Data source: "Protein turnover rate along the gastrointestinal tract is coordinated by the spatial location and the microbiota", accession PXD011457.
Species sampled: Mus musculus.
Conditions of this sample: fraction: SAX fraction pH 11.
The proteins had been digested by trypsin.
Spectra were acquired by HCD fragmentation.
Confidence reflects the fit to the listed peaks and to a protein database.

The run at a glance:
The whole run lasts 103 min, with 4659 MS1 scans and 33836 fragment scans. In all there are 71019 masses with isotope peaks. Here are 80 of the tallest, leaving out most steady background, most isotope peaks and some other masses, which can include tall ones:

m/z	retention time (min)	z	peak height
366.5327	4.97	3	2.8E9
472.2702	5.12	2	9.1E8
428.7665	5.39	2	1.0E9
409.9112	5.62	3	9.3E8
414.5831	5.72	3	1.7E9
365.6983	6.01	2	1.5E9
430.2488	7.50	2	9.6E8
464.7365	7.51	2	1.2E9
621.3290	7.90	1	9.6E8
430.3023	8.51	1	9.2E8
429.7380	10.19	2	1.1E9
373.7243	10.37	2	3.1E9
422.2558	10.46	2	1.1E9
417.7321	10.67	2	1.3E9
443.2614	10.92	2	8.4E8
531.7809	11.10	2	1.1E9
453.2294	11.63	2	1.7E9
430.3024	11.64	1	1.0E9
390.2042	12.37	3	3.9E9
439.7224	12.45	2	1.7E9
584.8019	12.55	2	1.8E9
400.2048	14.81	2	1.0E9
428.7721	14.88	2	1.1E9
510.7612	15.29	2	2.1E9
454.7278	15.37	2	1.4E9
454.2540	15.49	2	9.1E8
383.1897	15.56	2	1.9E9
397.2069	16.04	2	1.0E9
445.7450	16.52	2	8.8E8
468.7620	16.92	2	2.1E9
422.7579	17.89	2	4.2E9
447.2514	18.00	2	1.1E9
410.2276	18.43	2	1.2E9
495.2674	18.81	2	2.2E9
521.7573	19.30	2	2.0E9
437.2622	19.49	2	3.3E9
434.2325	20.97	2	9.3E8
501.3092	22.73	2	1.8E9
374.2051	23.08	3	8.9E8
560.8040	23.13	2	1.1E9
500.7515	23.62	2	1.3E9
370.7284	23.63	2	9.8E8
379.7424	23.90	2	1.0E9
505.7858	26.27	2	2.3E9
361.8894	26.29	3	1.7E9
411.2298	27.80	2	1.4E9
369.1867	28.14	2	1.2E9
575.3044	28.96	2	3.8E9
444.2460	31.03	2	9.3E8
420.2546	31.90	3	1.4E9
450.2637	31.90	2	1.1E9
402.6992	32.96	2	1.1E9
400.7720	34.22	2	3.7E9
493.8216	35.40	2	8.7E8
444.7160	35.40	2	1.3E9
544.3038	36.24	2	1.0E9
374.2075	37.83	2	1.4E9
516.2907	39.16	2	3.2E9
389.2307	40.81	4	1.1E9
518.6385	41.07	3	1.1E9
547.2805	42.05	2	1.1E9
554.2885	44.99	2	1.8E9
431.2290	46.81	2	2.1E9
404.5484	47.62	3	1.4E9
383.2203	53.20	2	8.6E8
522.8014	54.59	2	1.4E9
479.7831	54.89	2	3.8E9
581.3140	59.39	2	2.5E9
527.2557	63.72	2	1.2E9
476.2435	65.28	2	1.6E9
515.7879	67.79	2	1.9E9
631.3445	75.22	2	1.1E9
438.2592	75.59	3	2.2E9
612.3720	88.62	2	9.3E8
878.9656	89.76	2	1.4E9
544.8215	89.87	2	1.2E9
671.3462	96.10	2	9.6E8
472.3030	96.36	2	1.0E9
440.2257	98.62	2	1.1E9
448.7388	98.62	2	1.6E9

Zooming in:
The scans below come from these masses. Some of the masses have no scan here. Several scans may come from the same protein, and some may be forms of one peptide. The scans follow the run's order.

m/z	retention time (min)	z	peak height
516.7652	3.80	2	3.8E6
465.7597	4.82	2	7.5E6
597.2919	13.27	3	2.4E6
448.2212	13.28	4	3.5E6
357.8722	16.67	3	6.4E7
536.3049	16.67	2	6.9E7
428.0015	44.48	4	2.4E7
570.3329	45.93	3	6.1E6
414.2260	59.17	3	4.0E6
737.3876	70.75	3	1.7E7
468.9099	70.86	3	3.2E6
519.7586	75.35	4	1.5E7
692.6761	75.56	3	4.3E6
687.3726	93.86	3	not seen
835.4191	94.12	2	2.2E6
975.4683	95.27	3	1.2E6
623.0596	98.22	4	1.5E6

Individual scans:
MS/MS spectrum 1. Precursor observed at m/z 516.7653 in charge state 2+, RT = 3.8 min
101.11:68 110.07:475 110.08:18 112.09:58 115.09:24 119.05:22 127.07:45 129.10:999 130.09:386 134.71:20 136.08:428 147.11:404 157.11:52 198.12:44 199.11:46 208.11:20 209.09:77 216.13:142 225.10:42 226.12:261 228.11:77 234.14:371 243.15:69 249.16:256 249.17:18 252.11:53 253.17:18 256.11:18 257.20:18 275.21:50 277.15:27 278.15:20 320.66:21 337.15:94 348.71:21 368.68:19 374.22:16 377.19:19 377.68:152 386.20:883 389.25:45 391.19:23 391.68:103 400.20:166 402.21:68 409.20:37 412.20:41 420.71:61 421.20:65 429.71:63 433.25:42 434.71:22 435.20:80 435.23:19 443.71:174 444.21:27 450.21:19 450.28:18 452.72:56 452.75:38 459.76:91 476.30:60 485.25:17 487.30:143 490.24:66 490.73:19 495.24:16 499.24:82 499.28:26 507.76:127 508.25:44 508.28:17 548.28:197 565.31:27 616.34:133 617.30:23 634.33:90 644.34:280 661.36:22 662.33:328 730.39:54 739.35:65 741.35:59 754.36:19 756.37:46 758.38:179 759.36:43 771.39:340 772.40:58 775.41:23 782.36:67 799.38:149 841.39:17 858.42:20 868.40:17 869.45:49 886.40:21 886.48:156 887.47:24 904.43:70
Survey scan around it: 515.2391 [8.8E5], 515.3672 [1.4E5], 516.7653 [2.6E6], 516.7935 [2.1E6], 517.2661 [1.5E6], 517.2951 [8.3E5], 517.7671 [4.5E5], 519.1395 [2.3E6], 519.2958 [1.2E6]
Candidates, best first: {"YIRDNHSK": "almost certain, 99%"}
Protein: Mitochondrial antiviral-signaling protein (Mavs, Q8VCF0)
Fragment assignments: 129.10 -> y1-H2O; 110.07 -> immonium H; 136.08 -> immonium Y; 147.11 -> y1; 130.09 -> y1-NH3; 234.14 -> y2; 771.39 -> a6; 662.33 -> b5; 249.16 -> a2; 548.28 -> b4; 443.71 -> b7++; 400.20 -> b6++; 799.38 -> b6; 216.13 -> y2-H2O; 507.76 -> precursor-H2O++; 391.68 -> b6-NH3++; 634.33 -> a5; 435.20 -> b7-NH3++; 101.11 -> immonium K; 782.36 -> b6-NH3; 739.35 -> y6-NH3; 112.09 -> immonium R-NH3; 252.11 -> NH internal; 756.37 -> y6; 508.25 -> precursor-NH3++; 225.10 -> HS internal; 433.25 -> b3; 277.15 -> b2; 391.19 -> b6-H2O++; 434.71 -> b7-H2O++; 868.40 -> b7-H2O; 485.25 -> y4

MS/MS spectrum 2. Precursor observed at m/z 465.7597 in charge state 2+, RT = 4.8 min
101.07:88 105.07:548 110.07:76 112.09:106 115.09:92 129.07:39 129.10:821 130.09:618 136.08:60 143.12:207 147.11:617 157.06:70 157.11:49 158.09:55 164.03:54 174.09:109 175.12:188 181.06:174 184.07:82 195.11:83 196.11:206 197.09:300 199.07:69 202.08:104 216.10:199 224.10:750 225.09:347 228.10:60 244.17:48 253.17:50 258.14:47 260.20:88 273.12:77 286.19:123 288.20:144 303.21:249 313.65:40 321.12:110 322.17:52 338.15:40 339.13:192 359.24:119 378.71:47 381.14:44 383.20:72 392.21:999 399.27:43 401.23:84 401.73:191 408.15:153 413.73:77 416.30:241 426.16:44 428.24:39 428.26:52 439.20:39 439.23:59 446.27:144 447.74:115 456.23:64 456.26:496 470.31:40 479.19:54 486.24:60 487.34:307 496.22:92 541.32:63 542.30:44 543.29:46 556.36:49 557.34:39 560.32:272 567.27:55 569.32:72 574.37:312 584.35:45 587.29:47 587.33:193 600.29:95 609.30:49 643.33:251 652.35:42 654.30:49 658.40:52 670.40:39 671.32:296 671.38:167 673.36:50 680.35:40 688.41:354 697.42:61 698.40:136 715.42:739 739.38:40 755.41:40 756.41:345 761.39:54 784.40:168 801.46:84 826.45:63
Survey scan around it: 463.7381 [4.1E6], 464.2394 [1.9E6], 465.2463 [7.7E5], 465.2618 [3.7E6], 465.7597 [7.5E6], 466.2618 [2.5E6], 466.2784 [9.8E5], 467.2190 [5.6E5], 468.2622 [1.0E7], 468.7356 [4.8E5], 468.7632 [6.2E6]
Candidates, best first: {"SQGGRNALK": "almost certain, 99%"}
Protein: BAR/IMD domain-containing adapter protein 2-like 1 (Baiap2l1, Q9DBJ3)
Fragment assignments: 129.10 -> y1-H2O; 715.42 -> y7; 130.09 -> y1-NH3; 147.11 -> y1; 756.41 -> a8; 671.32 -> b7; 643.33 -> a7; 216.10 -> b2; 784.40 -> b8; 698.40 -> y7-NH3; 112.09 -> immonium R-NH3; 600.29 -> b6; 101.07 -> immonium Q; 260.20 -> y2; 273.12 -> b3; 413.73 -> y8-NH3++; 199.07 -> b2-NH3; 826.45 -> y8-NH3; 486.24 -> b5; 658.40 -> y6; 654.30 -> b7-NH3; 584.35 -> y5-NH3

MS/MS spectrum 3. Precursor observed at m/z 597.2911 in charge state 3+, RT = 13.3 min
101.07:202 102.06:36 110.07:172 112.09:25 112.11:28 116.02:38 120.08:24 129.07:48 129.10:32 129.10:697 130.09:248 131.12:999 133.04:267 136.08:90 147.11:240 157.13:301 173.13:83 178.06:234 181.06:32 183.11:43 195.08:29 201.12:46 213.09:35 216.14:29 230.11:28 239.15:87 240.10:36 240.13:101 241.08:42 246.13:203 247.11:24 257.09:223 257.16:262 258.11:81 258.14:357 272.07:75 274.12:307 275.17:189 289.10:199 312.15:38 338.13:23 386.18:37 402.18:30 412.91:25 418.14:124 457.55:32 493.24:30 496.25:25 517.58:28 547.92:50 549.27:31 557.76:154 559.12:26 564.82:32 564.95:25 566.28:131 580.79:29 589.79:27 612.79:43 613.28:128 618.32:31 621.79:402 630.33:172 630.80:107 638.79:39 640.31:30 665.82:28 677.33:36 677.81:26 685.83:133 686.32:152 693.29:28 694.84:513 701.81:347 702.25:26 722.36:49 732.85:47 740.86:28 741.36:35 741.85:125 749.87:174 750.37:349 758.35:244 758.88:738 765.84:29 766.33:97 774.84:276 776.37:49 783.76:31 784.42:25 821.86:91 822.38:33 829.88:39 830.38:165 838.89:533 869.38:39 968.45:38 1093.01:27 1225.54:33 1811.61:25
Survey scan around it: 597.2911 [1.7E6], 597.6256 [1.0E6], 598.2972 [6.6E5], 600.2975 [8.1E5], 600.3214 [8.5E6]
Candidates, best first: {"LC[Carbamidomethyl]QEVTNRERNDQK": "almost certain, 99%"}
Protein: FYVE and coiled-coil domain-containing protein 1 (Fyco1, Q8VDC1)
Fragment assignments: 758.88 -> y12++; 129.10 -> y1-H2O; 838.89 -> y13++; 258.14 -> y2-NH3; 750.37 -> y12-NH3++; 274.12 -> b2; 133.04 -> immonium C(cam); 257.16 -> y2-H2O; 130.09 -> y1-NH3; 758.35 -> b12++; 147.11 -> y1; 246.13 -> a2; 101.07 -> immonium Q; 275.17 -> y2; 749.87 -> y12-H2O++; 630.33 -> y10++; 830.38 -> y13-NH3++; 418.14 -> C[Carbamidomethyl]QE internal; 829.88 -> y13-H2O++; 386.18 -> RND internal; 102.06 -> immonium E; 822.38 -> b13++; 402.18 -> b3; 580.79 -> y9++; 112.09 -> immonium R-NH3

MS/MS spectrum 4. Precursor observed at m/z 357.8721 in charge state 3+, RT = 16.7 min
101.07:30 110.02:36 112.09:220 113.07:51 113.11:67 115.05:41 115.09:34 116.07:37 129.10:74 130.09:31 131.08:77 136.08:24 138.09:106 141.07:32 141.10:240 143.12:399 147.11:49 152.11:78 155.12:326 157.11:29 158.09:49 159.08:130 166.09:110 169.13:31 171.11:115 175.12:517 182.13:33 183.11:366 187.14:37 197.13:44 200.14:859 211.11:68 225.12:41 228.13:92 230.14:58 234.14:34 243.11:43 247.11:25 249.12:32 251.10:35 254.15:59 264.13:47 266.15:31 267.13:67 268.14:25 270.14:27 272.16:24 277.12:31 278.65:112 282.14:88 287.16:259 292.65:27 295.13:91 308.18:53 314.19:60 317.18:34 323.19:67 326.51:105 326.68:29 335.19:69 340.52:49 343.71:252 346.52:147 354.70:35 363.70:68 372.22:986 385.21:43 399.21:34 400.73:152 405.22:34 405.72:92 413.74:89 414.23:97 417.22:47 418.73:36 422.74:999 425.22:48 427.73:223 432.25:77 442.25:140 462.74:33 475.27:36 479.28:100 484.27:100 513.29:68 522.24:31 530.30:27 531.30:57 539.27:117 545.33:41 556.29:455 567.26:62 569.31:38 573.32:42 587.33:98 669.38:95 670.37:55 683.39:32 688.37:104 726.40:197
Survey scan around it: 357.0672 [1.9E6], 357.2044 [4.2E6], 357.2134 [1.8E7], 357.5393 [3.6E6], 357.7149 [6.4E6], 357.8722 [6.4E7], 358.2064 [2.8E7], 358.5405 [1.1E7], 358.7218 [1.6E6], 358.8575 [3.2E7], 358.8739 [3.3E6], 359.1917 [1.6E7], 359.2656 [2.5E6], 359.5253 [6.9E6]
Candidates, best first: {"NLTGLNQRR": "almost certain, 99%"}
Protein: Ubiquinone biosynthesis protein COQ9, mitochondrial (Coq9, Q8K1Z0)
Fragment assignments: 422.74 -> y7++; 372.22 -> y6++; 200.14 -> a2; 175.12 -> y1; 556.29 -> y4-NH3; 143.12 -> GL-CO internal; 287.16 -> y4++; 343.71 -> y5++; 112.09 -> immonium R-NH3; 726.40 -> y6-NH3; 442.25 -> y3-NH3; 159.08 -> TG internal; 171.11 -> GL internal; 278.65 -> y4-NH3++; 479.28 -> y8++; 414.23 -> y7-NH3++; 669.38 -> y5-NH3; 228.13 -> b2; 413.74 -> y7-H2O++; 131.08 -> TG-CO internal; 335.19 -> y5-NH3++; 211.11 -> b2-NH3; 363.70 -> y6-NH3++; 314.19 -> y2-NH3; 254.15 -> LTG-H2O internal; 230.14 -> y3++; 158.09 -> y1-NH3; 243.11 -> NQ internal; 573.32 -> y4; 399.21 -> NQR internal; 141.07 -> TG-H2O internal; 101.07 -> immonium Q; 157.11 -> y1-H2O; 272.16 -> LTG internal

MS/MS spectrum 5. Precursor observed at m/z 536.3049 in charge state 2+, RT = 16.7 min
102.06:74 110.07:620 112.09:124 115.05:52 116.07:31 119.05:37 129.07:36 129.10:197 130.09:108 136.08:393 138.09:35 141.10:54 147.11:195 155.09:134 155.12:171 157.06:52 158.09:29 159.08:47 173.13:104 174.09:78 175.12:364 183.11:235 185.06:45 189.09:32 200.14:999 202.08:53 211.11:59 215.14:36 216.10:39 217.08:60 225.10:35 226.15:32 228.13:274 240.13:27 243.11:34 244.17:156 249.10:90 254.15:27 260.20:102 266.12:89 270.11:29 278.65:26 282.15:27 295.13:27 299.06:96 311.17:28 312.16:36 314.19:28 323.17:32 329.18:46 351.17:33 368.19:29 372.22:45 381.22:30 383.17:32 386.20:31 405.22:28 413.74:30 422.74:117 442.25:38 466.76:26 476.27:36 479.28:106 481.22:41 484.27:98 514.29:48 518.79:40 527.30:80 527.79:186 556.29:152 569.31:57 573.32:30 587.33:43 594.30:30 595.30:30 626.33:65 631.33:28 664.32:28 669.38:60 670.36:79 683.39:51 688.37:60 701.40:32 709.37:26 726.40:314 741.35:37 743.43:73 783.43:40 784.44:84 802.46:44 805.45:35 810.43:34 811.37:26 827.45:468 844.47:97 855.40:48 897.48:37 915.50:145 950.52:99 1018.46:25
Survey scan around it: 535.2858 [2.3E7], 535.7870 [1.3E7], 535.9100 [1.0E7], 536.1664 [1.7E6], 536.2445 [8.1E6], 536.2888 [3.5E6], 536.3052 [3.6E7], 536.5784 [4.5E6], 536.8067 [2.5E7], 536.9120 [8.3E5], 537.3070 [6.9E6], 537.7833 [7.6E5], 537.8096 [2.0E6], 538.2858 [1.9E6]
The same neutral mass as scan 4, in a different charge state and at about the same time. Shared peaks include scan 4's b2, y1, y4, y6++, y7++ and y8++.
Candidates, best first: {"NLTGLNQRR": "almost certain, 98%"}
Protein: Ubiquinone biosynthesis protein COQ9, mitochondrial (Coq9, Q8K1Z0)
Fragment assignments: 200.14 -> a2; 827.45 -> y7-NH3; 175.12 -> y1; 726.40 -> y6-NH3; 228.13 -> b2; 527.79 -> precursor-NH3++; 556.29 -> y4-NH3; 112.09 -> immonium R-NH3; 422.74 -> y7++; 479.28 -> y8++; 844.47 -> y7; 527.30 -> precursor-H2O++; 743.43 -> y6; 669.38 -> y5-NH3; 211.11 -> b2-NH3; 159.08 -> TG internal; 329.18 -> b3; 372.22 -> y6++; 442.25 -> y3-NH3; 897.48 -> b8; 215.14 -> LT internal; 312.16 -> b3-NH3; 243.11 -> NQ internal; 386.20 -> b4; 413.74 -> y7-H2O++; 573.32 -> y4; 158.09 -> y1-NH3; 368.19 -> b4-H2O; 311.17 -> b3-H2O; 314.19 -> y2-NH3; 278.65 -> y4-NH3++

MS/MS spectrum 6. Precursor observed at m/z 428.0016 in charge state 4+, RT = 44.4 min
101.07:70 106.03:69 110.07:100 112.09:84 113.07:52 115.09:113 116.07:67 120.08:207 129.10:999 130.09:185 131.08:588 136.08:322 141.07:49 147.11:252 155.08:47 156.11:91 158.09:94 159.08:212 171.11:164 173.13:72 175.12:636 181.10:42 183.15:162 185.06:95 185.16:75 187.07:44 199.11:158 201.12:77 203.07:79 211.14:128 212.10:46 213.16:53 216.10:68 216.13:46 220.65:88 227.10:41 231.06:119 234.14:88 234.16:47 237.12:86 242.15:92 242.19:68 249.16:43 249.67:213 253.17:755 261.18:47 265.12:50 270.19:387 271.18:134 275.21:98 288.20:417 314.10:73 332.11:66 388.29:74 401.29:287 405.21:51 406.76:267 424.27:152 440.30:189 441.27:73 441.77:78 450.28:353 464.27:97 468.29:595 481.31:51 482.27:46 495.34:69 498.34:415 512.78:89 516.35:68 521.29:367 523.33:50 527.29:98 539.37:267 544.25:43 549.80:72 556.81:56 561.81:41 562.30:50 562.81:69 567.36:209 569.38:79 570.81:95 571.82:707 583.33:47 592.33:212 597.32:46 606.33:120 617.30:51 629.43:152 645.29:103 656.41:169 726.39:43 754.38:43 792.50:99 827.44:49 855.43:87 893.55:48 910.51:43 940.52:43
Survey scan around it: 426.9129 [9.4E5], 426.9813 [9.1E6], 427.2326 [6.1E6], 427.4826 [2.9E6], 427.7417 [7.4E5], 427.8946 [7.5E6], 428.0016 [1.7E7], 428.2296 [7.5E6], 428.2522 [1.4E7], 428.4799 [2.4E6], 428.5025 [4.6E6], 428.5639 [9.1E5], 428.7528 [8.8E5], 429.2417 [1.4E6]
Candidates, best first: {"LRPTVTNDRSAPIIR": "more likely than not, 80%", "LRPTVTNDRSAPLIR": "less likely, 20%"}
The sequence fits with Ile and with Leu.
Protein: BAR/IMD domain-containing adapter protein 2-like 1 (Baiap2l1, Q9DBJ3) (or a close relative)
Fragment assignments for the leading candidate: 253.17 -> b2-NH3; 571.82 -> y10++; 175.12 -> y1; 468.29 -> b4; 131.08 -> SA-CO internal; 288.20 -> y2; 498.34 -> y4; 270.19 -> b2; 521.29 -> y9++; 450.28 -> b4-H2O; 401.29 -> y3; 406.76 -> y7++; 539.37 -> a5; 249.67 -> y4++; 159.08 -> SA internal; 567.36 -> b5; 440.30 -> a4; 656.41 -> y6; 171.11 -> PT-CO internal; 183.15 -> PI-CO internal; 199.11 -> PT internal; 271.18 -> y2-NH3; 211.14 -> PI internal; 606.33 -> b11++; 527.29 -> b9++; 464.27 -> y8++; 570.81 -> b10++; 158.09 -> y1-NH3; 512.78 -> y9-NH3++; 112.09 -> immonium R-NH3; 569.38 -> y5; 201.12 -> TV internal; 173.13 -> TV-CO internal; 562.81 -> y10-H2O++; 216.10 -> TN internal; 481.31 -> y4-NH3; 562.30 -> b10-H2O++ iso1; 141.07 -> SA-H2O internal; 597.32 -> b11-H2O++; 910.51 -> y8-NH3; 181.10 -> PT-H2O internal; 561.81 -> b10-H2O++

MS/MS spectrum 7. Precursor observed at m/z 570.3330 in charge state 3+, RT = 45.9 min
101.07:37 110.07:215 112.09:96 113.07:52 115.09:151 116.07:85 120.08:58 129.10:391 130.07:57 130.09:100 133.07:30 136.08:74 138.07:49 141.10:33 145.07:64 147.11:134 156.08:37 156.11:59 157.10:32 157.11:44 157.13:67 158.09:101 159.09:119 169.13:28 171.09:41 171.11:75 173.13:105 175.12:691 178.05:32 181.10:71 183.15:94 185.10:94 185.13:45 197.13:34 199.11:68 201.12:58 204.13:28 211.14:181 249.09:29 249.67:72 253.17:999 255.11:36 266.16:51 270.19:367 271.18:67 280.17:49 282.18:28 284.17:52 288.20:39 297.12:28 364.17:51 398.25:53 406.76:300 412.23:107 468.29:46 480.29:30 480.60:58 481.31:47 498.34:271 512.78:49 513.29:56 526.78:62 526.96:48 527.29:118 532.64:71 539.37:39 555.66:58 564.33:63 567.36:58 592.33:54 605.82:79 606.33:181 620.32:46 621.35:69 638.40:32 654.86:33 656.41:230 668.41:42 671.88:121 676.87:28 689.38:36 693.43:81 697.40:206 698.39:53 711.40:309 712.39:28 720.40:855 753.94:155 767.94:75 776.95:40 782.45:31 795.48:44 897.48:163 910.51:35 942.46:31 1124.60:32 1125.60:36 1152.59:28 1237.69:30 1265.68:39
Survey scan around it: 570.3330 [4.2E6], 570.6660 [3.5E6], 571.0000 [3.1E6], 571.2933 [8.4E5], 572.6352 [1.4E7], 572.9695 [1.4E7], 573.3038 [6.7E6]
Candidates, best first: {"LRPTVTNDRSAPIIR": "more likely than not, 80%", "LRPTVTNDRSAPLIR": "less likely, 20%"}
The sequence fits with Ile and with Leu.
Protein: BAR/IMD domain-containing adapter protein 2-like 1 (Baiap2l1, Q9DBJ3) (or a close relative)
Fragment assignments for the leading candidate: 253.17 -> b2-NH3; 720.40 -> y13++; 175.12 -> y1; 270.19 -> b2; 711.40 -> b13++; 406.76 -> y7++; 498.34 -> y4; 656.41 -> y6; 211.14 -> PI internal; 606.33 -> b11++; 897.48 -> b8; 671.88 -> y12++; 527.29 -> b9++; 412.23 -> RSAP internal; 173.13 -> TV-CO internal; 158.09 -> y1-NH3; 112.09 -> immonium R-NH3; 183.15 -> PI-CO internal; 767.94 -> b14++; 171.11 -> PT-CO internal; 249.67 -> y4++; 181.10 -> PT-H2O internal; 532.64 -> y14+++; 621.35 -> y11++; 199.11 -> PT internal; 271.18 -> y2-NH3; 564.33 -> precursor-H2O+++; 480.60 -> y13+++; 567.36 -> b5; 201.12 -> TV internal; 398.25 -> y7-NH3++; 512.78 -> y9-NH3++; 481.31 -> y4-NH3; 468.29 -> b4; 157.11 -> y1-H2O; 795.48 -> y7-NH3; 668.41 -> b6; 288.20 -> y2; 539.37 -> a5; 1125.60 -> y10-NH3; 910.51 -> y8-NH3; 654.86 -> b12++; 638.40 -> y6-H2O; 782.45 -> b7; 282.18 -> API internal

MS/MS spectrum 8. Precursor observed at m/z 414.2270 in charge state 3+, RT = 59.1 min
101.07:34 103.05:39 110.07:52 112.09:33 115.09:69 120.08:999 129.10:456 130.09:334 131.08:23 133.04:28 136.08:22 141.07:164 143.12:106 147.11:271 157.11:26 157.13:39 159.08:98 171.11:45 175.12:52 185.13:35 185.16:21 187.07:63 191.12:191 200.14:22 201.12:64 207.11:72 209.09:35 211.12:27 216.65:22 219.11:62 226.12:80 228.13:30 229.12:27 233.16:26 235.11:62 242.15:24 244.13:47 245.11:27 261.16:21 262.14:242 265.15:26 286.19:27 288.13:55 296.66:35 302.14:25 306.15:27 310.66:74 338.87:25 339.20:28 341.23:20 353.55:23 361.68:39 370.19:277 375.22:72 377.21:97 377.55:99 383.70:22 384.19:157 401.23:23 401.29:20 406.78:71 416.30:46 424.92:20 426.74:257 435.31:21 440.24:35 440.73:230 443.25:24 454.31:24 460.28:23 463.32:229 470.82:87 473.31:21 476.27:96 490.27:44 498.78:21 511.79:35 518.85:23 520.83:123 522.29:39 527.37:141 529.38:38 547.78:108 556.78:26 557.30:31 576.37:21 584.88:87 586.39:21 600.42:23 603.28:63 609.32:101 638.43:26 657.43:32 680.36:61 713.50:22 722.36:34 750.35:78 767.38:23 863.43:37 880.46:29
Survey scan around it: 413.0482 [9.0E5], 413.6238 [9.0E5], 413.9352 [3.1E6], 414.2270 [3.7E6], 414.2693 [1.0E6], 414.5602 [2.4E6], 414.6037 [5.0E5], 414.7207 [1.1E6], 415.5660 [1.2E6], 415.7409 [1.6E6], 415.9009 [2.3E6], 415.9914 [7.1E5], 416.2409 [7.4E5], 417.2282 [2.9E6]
Candidates, best first: {"RRFC[Carbamidomethyl]FLVDK": "almost certain, 99%"}
Protein: BAR/IMD domain-containing adapter protein 2-like 1 (Baiap2l1, Q9DBJ3)
Fragment assignments: 120.08 -> immonium F; 129.10 -> y1-H2O; 130.09 -> y1-NH3; 147.11 -> y1; 262.14 -> y2; 440.73 -> b6++; 384.19 -> b5++; 547.78 -> b8++; 750.35 -> b5-NH3; 310.66 -> b4++; 603.28 -> b4-NH3; 244.13 -> y2-H2O; 490.27 -> b7++; 863.43 -> b6-NH3; 112.09 -> immonium R-NH3; 880.46 -> b6; 133.04 -> immonium C(cam); 245.11 -> y2-NH3; 157.11 -> b2++; 302.14 -> b4-NH3++; 443.25 -> b3-NH3; 767.38 -> b5; 460.28 -> b3
Probable second peptide in the scan: ADLARLAIIRK, charge 3, m/z 413.94; its peaks: 187.07 -> b2; 416.30 -> y3; 529.38 -> y4; 600.42 -> y5; 713.50 -> y6

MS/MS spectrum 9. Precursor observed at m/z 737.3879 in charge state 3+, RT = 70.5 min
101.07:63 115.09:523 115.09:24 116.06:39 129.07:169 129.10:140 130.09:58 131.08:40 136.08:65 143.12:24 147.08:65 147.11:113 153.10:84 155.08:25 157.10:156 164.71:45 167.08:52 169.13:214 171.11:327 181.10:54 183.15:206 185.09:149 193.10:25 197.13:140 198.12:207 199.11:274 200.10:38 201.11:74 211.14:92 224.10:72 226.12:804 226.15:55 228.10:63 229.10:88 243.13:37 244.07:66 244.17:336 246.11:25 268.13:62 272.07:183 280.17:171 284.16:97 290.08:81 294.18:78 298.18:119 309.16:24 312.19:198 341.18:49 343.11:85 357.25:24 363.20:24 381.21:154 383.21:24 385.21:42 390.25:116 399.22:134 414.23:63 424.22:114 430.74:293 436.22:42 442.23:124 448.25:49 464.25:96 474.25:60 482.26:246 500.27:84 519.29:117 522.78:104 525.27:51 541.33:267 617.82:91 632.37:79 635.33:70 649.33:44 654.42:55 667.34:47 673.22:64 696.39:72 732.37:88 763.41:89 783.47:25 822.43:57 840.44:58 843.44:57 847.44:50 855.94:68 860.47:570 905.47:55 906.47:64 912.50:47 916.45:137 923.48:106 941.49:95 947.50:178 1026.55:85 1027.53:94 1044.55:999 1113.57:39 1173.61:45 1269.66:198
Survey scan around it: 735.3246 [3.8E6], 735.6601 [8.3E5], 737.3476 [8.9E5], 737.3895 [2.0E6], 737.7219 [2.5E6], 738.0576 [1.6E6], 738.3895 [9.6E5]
Candidates, best first: {"TPISTPVSGTPQPSPMIERSK": "almost certain, 98%"}
Protein: BAR/IMD domain-containing adapter protein 2-like 1 (Baiap2l1, Q9DBJ3)
Fragment assignments: 1044.55 -> y9; 226.12 -> PQ internal; 860.47 -> y7; 171.11 -> a2; 430.74 -> y7++; 199.11 -> b2; 482.26 -> b5-H2O; 169.13 -> PV-CO internal; 198.12 -> PQ-CO internal; 183.15 -> PI-CO internal; 312.19 -> b3; 1269.66 -> y11; 947.50 -> y8; 280.17 -> PIS-H2O internal; 157.10 -> PS-CO internal; 381.21 -> b4-H2O; 185.09 -> PS internal; 129.10 -> y1-H2O; 197.13 -> PV internal; 399.22 -> b4; 442.23 -> PVSGT internal; 298.18 -> PIS internal; 519.29 -> y4; 390.25 -> y3; 424.22 -> TPQP internal; 147.11 -> y1; 923.48 -> b10-H2O; 522.78 -> y9++; 284.16 -> PVS internal; 941.49 -> b10; 1027.53 -> y9-NH3; 211.14 -> PI internal; 763.41 -> y6; 229.10 -> PM internal; 1026.55 -> y9-H2O; 500.27 -> b5; 632.37 -> y5; 294.18 -> b3-H2O; 201.11 -> PM-CO internal; 696.39 -> b7; 635.33 -> y11++; 855.94 -> y16++; 906.47 -> y17++; 228.10 -> SGT-H2O internal; 101.07 -> immonium Q; 474.25 -> y8++; 130.09 -> y1-NH3; 840.44 -> b9; 822.43 -> b9-H2O; 843.44 -> y7-NH3; 181.10 -> b2-H2O; 167.08 -> PS-H2O internal; 847.44 -> y16-NH3++; 341.18 -> PVSG internal; 385.21 -> STPV internal; 243.13 -> IE internal; 246.11 -> SGT internal

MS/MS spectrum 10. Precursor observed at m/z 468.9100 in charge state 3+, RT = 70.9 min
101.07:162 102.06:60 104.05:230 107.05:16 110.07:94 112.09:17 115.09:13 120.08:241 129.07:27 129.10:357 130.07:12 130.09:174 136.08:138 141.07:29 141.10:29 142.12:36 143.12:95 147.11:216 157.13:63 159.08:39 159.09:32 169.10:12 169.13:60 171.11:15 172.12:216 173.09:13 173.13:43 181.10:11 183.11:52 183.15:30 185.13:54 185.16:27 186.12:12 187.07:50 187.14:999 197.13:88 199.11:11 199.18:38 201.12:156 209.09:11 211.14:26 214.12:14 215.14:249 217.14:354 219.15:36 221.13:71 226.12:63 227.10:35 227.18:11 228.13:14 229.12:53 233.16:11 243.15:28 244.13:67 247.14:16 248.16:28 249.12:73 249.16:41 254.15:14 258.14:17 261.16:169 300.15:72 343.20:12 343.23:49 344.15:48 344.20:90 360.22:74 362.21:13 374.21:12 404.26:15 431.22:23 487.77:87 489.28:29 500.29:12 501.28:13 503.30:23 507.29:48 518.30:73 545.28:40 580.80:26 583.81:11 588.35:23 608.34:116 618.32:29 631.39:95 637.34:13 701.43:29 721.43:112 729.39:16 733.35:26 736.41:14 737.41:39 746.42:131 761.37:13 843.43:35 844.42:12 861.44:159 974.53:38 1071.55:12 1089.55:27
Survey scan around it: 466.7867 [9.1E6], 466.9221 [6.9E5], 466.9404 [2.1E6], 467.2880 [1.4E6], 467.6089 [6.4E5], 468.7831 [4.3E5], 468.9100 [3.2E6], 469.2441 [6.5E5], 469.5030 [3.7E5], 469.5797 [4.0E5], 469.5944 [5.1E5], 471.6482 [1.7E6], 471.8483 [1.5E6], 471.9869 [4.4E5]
Candidates, best first: {"MLADLDDLNRTK": "almost certain, 99%"}
Protein: FYVE and coiled-coil domain-containing protein 1 (Fyco1, Q8VDC1)
Fragment assignments: 129.10 -> y1-H2O; 217.14 -> a2; 104.05 -> immonium M; 147.11 -> y1; 130.09 -> y1-NH3; 861.44 -> y7; 746.42 -> y6; 631.39 -> y5; 487.77 -> y8++; 518.30 -> y4; 300.15 -> LAD internal; 344.15 -> DLD internal; 545.28 -> y9++; 974.53 -> y8; 843.43 -> y7-H2O; 248.16 -> y2; 1089.55 -> y9; 580.80 -> y10++; 431.22 -> y7++; 112.09 -> immonium R-NH3; 729.39 -> y6-NH3; 404.26 -> y3; 637.34 -> y11++; 501.28 -> y4-NH3; 1071.55 -> y9-H2O; 844.42 -> y7-NH3; 500.29 -> y4-H2O
Probable second peptide in the scan: TLITFVNK, charge 2, m/z 468.28; its peaks: 215.14 -> b2; 261.16 -> y2; 360.22 -> y3; 507.29 -> y4; 608.34 -> y5; 721.43 -> y6

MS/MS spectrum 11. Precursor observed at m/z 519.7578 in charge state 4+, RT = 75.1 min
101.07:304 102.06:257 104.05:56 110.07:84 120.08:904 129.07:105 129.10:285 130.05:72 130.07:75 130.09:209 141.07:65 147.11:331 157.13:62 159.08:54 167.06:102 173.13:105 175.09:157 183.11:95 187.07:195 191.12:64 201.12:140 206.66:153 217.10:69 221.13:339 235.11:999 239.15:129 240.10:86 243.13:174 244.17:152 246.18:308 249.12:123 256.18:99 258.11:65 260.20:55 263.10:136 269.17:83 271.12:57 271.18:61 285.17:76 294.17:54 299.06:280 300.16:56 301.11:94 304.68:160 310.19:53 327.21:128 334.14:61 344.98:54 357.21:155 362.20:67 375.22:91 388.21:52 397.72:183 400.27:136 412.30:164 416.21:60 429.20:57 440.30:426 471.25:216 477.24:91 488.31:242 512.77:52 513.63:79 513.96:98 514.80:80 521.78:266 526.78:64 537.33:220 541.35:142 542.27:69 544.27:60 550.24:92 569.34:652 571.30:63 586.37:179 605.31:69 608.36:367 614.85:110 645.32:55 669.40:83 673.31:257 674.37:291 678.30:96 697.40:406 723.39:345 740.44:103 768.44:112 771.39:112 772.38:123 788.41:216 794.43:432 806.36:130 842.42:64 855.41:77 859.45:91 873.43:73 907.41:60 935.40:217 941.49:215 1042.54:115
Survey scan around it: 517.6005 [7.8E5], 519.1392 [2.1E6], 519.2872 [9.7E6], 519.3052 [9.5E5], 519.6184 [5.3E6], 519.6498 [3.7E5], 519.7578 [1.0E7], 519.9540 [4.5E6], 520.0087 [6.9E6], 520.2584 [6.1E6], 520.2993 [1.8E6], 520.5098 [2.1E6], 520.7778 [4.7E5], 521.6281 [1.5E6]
Candidates, best first: {"DFMRQAGEVTFADAHRPK": "almost certain, 99%"}
Protein: Serine/arginine-rich splicing factor 5 (Srsf5, O35326)
Fragment assignments: 235.11 -> a2; 120.08 -> immonium F; 794.43 -> y7; 608.36 -> y5; 723.39 -> y6; 147.11 -> y1; 101.07 -> immonium Q; 129.10 -> y1-H2O; 521.78 -> y9++; 102.06 -> immonium E; 537.33 -> y4; 935.40 -> b8; 471.25 -> y8++; 941.49 -> y8; 130.09 -> y1-NH3; 397.72 -> y7++; 304.68 -> y5++; 244.17 -> y2; 263.10 -> b2; 400.27 -> y3; 806.36 -> b7; 1042.54 -> y9; 678.30 -> b5; 550.24 -> b4; 240.10 -> AGE-H2O internal; 110.07 -> immonium H; 269.17 -> y4++; 605.31 -> y16+++; 362.20 -> y6++; 258.11 -> AGE internal; 334.14 -> FAD internal; 416.21 -> MRQ internal; 907.41 -> a8; 104.05 -> immonium M; 512.77 -> y9-H2O++
Probable second peptide in the scan: VRALEQANGELEVK, charge 3, m/z 519.29; its peaks: 246.18 -> y2; 256.18 -> b2; 327.21 -> b3; 375.22 -> y3; 440.30 -> b4; 488.31 -> y4; 569.34 -> b5; 674.37 -> y6; 697.40 -> b6; 768.44 -> b7; 788.41 -> y7; 859.45 -> y8

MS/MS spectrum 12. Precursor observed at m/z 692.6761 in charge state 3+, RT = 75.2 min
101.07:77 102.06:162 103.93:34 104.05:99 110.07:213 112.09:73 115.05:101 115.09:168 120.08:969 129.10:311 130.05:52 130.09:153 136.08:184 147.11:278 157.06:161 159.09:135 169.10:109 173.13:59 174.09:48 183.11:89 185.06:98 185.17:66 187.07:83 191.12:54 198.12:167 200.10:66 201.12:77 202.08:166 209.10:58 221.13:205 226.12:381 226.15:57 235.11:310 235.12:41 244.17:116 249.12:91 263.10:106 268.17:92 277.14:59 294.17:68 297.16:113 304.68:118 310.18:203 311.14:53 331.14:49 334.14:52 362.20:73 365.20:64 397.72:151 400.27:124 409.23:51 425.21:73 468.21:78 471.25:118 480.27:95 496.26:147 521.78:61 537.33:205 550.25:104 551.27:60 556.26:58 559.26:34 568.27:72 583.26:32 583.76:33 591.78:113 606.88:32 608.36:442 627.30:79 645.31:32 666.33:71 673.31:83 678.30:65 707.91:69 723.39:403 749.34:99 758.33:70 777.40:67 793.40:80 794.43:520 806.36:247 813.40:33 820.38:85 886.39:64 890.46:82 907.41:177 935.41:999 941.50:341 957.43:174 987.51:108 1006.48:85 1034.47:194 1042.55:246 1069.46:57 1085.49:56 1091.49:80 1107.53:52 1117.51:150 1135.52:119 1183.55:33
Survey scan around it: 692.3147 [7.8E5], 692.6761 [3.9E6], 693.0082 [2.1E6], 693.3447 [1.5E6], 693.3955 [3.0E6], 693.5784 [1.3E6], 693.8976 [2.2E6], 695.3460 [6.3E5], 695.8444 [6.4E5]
The same neutral mass as scan 11, in a different charge state and at about the same time. The peaks in common include that scan's y6, y6++, y7, y7++, y8, y8++, y9 and y9++.
Candidates, best first: {"DFMRQAGEVTFADAHRPK": "almost certain, 99%"}
Protein: Serine/arginine-rich splicing factor 5 (Srsf5, O35326)
Fragment assignments: 935.41 -> b8; 120.08 -> immonium F; 794.43 -> y7; 608.36 -> y5; 723.39 -> y6; 941.50 -> y8; 129.10 -> y1-H2O; 235.11 -> a2; 147.11 -> y1; 806.36 -> b7; 1042.55 -> y9; 110.07 -> immonium H; 537.33 -> y4; 221.13 -> TF-CO internal; 1034.47 -> b9; 907.41 -> a8; 102.06 -> immonium E; 130.09 -> y1-NH3; 397.72 -> y7++; 1117.51 -> b10-H2O; 400.27 -> y3; 1135.52 -> b10; 304.68 -> y5++; 471.25 -> y8++; 244.17 -> y2; 263.10 -> b2; 550.25 -> b4; 749.34 -> b6; 104.05 -> immonium M; 249.12 -> TF internal; 183.11 -> VT-H2O internal; 1006.48 -> a9; 187.07 -> GE internal; 468.21 -> b8++; 101.07 -> immonium Q; 201.12 -> VT internal; 112.09 -> immonium R-NH3; 362.20 -> y6++; 568.27 -> b10++; 294.17 -> HR internal; 777.40 -> y7-NH3; 200.10 -> QA internal; 678.30 -> b5; 365.20 -> AHR internal; 521.78 -> y9++; 173.13 -> VT-CO internal; 209.10 -> AH internal; 226.15 -> y2-H2O; 1107.53 -> a10; 334.14 -> FAD internal; 331.14 -> b5-NH3++; 559.26 -> b10-H2O++

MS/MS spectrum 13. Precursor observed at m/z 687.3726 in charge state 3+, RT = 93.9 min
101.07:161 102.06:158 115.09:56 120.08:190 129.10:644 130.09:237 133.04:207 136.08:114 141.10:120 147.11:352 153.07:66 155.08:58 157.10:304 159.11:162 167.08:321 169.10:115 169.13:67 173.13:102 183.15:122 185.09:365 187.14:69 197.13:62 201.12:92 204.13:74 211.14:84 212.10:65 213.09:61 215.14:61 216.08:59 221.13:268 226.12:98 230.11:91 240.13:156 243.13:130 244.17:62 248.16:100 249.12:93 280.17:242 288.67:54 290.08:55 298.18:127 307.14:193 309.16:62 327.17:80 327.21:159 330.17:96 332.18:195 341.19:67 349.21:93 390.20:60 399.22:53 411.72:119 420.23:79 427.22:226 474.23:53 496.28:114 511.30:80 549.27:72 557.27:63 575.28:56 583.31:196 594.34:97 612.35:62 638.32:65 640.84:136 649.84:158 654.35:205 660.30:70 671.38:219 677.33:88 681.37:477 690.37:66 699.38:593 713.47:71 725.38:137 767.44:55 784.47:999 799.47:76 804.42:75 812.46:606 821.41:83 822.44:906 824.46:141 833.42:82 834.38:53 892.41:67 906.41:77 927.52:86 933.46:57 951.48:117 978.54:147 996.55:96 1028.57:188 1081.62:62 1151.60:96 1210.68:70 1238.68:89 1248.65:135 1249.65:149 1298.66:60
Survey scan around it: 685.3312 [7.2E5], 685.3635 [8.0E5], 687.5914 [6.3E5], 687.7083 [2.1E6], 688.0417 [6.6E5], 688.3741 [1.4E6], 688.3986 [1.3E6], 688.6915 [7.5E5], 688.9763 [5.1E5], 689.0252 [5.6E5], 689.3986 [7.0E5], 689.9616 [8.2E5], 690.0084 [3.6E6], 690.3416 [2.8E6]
Candidates, best first: {"RGIPSTSIPSLEPAASFTTK": "almost certain, 99%"}
Protein: Phosphatase and actin regulator 4 (Phactr4, Q501J7)
Fragment assignments: 784.47 -> a8; 822.44 -> y8; 129.10 -> y1-H2O; 812.46 -> b8; 699.38 -> b7; 681.37 -> y13++; 147.11 -> y1; 280.17 -> IPS-H2O internal; 130.09 -> y1-NH3; 427.22 -> PSLE internal; 671.38 -> a7; 654.35 -> y6; 583.31 -> y5; 332.18 -> y3-NH3; 120.08 -> immonium F; 327.21 -> b3; 102.06 -> immonium E; 240.13 -> PAA internal; 1249.65 -> y12 iso1; 978.54 -> b10-H2O; 725.38 -> y7; 1248.65 -> y12; 298.18 -> IPS internal; 411.72 -> y8++; 951.48 -> y9; 496.28 -> y4; 248.16 -> y2; 594.34 -> b6-H2O; 330.17 -> SLE internal; 1151.60 -> y11; 996.55 -> b10; 349.21 -> y3; 230.11 -> AAS internal; 1238.68 -> b12; 511.30 -> b5; 327.17 -> PAAS internal; 804.42 -> y8-H2O; 1210.68 -> a12; 341.19 -> b7-H2O++; 212.10 -> AAS-H2O internal; 612.35 -> b6; 933.46 -> y9-H2O; 575.28 -> PAASFT internal; 474.23 -> PAASF internal; 399.22 -> IPST internal

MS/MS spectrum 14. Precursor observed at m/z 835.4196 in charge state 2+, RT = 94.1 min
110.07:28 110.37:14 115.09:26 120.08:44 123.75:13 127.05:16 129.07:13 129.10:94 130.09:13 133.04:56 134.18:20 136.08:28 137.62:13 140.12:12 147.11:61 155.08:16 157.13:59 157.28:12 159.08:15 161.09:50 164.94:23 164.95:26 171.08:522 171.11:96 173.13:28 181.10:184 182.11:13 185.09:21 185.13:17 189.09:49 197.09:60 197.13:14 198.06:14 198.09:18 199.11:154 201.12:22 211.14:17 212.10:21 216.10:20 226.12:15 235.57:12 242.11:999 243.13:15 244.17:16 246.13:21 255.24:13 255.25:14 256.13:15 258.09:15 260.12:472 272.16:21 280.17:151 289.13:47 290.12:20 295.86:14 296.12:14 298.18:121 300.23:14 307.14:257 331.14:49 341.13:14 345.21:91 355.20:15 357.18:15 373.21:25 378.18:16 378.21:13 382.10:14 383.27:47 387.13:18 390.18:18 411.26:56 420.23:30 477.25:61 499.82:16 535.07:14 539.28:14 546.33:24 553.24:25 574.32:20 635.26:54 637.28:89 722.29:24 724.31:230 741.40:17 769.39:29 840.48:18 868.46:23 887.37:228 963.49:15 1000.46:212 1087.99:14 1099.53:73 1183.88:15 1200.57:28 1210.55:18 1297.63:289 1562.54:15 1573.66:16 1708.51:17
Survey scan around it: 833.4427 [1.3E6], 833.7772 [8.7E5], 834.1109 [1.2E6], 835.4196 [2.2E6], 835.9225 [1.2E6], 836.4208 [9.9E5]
Candidates, best first: {"TSALPTVLYSC[Carbamidomethyl]GIC[Carbamidomethyl]K": "almost certain, 99%"}
Protein: PHD finger protein 14 (Phf14, Q9D4H9)
Fragment assignments: 242.11 -> b3-H2O; 171.08 -> b2-H2O; 260.12 -> b3; 1297.63 -> y11; 307.14 -> y2; 724.31 -> y6; 887.37 -> y7; 1000.46 -> y8; 181.10 -> PT-H2O internal; 199.11 -> PT internal; 280.17 -> PTV-H2O internal; 298.18 -> PTV internal; 171.11 -> GI internal; 129.10 -> y1-H2O; 345.21 -> a4; 637.28 -> y5; 1099.53 -> y9; 147.11 -> y1; 477.25 -> y4; 157.13 -> AL-CO internal; 133.04 -> immonium C(cam); 411.26 -> LPTV internal; 161.09 -> a2; 331.14 -> C[Carbamidomethyl]GI internal; 189.09 -> b2; 289.13 -> y2-H2O; 420.23 -> y3; 173.13 -> TV-CO internal; 136.08 -> immonium Y; 1200.57 -> y10; 373.21 -> b4; 201.12 -> TV internal; 272.16 -> SAL internal; 574.32 -> PTVLY internal; 290.12 -> y2-NH3; 211.14 -> LP internal; 185.13 -> AL internal; 159.08 -> SA internal; 355.20 -> b4-H2O; 130.09 -> y1-NH3

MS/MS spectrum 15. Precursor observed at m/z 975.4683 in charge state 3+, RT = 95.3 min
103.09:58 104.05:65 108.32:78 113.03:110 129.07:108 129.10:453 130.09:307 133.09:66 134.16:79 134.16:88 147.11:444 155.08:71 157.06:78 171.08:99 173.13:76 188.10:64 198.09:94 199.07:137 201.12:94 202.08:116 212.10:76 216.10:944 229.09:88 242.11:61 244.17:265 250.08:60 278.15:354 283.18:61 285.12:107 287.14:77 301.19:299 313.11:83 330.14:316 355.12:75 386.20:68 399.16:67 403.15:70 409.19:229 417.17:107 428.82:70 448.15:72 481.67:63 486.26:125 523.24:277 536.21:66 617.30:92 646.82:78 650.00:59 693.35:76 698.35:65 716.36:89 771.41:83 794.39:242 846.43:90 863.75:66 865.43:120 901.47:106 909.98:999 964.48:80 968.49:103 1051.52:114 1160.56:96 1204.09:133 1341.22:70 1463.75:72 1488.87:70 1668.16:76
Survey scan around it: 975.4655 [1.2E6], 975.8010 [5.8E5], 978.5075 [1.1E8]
Candidates, best first: {"TNNSTANTGEDPSLQRSVSVATGLNMMK at M+1": "more likely than not, 70%", "TNNSTAN[Deamidated]TGEDPSLQRSVSVATGLNMMK": "less likely, 20%"}
The 1 Da shift has two readings: isotope or deamidation.
Protein: BAR/IMD domain-containing adapter protein 2-like 1 (Baiap2l1, Q9DBJ3)
Fragment assignments for the leading candidate: 909.98 -> y17++; 216.10 -> b2; 129.10 -> y1-H2O; 147.11 -> y1; 278.15 -> y2; 330.14 -> b3; 130.09 -> y1-NH3; 523.24 -> y4; 794.39 -> y7; 409.19 -> y3; 199.07 -> b2-NH3; 865.43 -> y8; 202.08 -> NS internal; 1051.52 -> y10; 417.17 -> b4; 901.47 -> y17-NH3++; 198.09 -> b2-H2O; 201.12 -> SL internal; 229.09 -> NN internal; 313.11 -> b3-NH3; 287.14 -> TAN internal; 173.13 -> SL-CO internal; 693.35 -> y6; 403.15 -> TGED internal; 386.20 -> TGLN internal; 399.16 -> b4-H2O; 104.05 -> immonium M; 188.10 -> a2

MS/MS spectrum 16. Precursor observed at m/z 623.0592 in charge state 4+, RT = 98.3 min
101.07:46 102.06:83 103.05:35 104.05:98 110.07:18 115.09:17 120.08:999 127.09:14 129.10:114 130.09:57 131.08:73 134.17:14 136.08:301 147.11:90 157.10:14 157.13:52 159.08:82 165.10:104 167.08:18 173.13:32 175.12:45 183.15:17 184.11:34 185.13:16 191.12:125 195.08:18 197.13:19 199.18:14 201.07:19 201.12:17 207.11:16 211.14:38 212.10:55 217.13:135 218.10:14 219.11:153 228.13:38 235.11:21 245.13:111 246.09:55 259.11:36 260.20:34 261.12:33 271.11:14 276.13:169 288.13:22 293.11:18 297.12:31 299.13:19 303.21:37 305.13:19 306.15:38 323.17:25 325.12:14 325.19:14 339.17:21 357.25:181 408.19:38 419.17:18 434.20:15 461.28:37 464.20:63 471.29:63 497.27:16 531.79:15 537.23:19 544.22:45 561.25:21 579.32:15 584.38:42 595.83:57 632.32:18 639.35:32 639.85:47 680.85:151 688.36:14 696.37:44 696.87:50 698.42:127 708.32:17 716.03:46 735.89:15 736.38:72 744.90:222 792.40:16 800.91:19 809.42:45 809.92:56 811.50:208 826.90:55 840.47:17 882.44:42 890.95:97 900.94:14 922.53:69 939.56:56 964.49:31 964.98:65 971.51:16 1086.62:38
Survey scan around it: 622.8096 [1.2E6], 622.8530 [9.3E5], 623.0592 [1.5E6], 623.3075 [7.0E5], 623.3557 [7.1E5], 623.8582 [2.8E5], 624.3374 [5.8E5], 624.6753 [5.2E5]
Candidates, best first: {"FAMNPFYEPNSPIRSSAFERK at M+1": "almost certain, 99%"}
Protein: Trafficking protein particle complex 2B (Trappc2b, Q8R3W2)
Fragment assignments: 120.08 -> immonium F; 136.08 -> immonium Y; 744.90 -> y13++; 219.11 -> b2; 217.13 -> PF-CO internal; 191.12 -> a2; 129.10 -> y1-H2O; 245.13 -> PF internal; 104.05 -> immonium M; 890.95 -> y15++; 147.11 -> y1; 102.06 -> immonium E; 159.08 -> SA internal; 131.08 -> SA-CO internal; 736.38 -> y13-NH3++; 964.98 -> y16++ iso1; 464.20 -> b4; 595.83 -> y10++; 130.09 -> y1-NH3; 809.92 -> y14++ iso1; 246.09 -> MN internal; 212.10 -> NP internal; 696.87 -> y12++ iso1; 639.85 -> y11++ iso1; 544.22 -> b5-NH3; 809.42 -> y14++; 696.37 -> y12++; 882.44 -> y15-NH3++; 211.14 -> PI internal; 408.19 -> PFY internal; 306.15 -> SAF internal; 303.21 -> y2; 184.11 -> NP-CO internal; 639.35 -> y11++; 964.49 -> y16++; 288.13 -> SAF-H2O internal; 561.25 -> b5; 800.91 -> y14-NH3++; 299.13 -> PNS internal; 537.23 -> PFYE internal; 293.11 -> YE internal; 183.15 -> PI-CO internal; 708.32 -> b6; 579.32 -> y4; 735.89 -> y13-H2O++; 218.10 -> MN-CO internal

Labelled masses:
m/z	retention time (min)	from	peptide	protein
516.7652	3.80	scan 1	YIRDNHSK	Mavs
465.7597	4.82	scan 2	SQGGRNALK	Baiap2l1
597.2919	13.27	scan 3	LC[Carbamidomethyl]QEVTNRERNDQK	Fyco1
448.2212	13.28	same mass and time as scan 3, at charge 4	LC[Carbamidomethyl]QEVTNRERNDQK	Fyco1
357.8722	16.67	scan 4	NLTGLNQRR	Coq9
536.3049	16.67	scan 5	NLTGLNQRR	Coq9
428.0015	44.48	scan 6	LRPTVTNDRSAPIIR (I or L uncertain)	Baiap2l1 (or a close relative)
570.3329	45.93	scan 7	LRPTVTNDRSAPIIR (I or L uncertain)	Baiap2l1 (or a close relative)
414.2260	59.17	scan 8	RRFC[Carbamidomethyl]FLVDK	Baiap2l1
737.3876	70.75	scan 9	TPISTPVSGTPQPSPMIERSK	Baiap2l1
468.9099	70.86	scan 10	MLADLDDLNRTK	Fyco1
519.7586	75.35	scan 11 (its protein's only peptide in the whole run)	DFMRQAGEVTFADAHRPK	Srsf5 (rests on one peptide)
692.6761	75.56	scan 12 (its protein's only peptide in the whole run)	DFMRQAGEVTFADAHRPK	Srsf5 (rests on one peptide)
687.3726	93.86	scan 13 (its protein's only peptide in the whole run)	RGIPSTSIPSLEPAASFTTK	Phactr4 (rests on one peptide)
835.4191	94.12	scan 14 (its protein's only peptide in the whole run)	TSALPTVLYSC[Carbamidomethyl]GIC[Carbamidomethyl]K	Phf14 (rests on one peptide)
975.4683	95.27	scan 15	TNNSTANTGEDPSLQRSVSVATGLNMMK at M+1 (uncertain)	Baiap2l1
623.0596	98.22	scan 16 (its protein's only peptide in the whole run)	FAMNPFYEPNSPIRSSAFERK at M+1	Trappc2b (rests on one peptide)

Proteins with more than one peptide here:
- Scans 2, 6, 7, 8, 9 and 15: 5 peptides of BAR/IMD domain-containing adapter protein 2-like 1 (Baiap2l1, Q9DBJ3). These scans cover residues 147-155, 191-199, 248-268, 314-341 and 500-514 of its 514 residues. 1 of the peptides could also come from a close relative.
- Scans 3 and 10: 2 peptides of FYVE and coiled-coil domain-containing protein 1 (Fyco1, Q8VDC1). These scans cover residues 1068-1093 of its 1437 residues.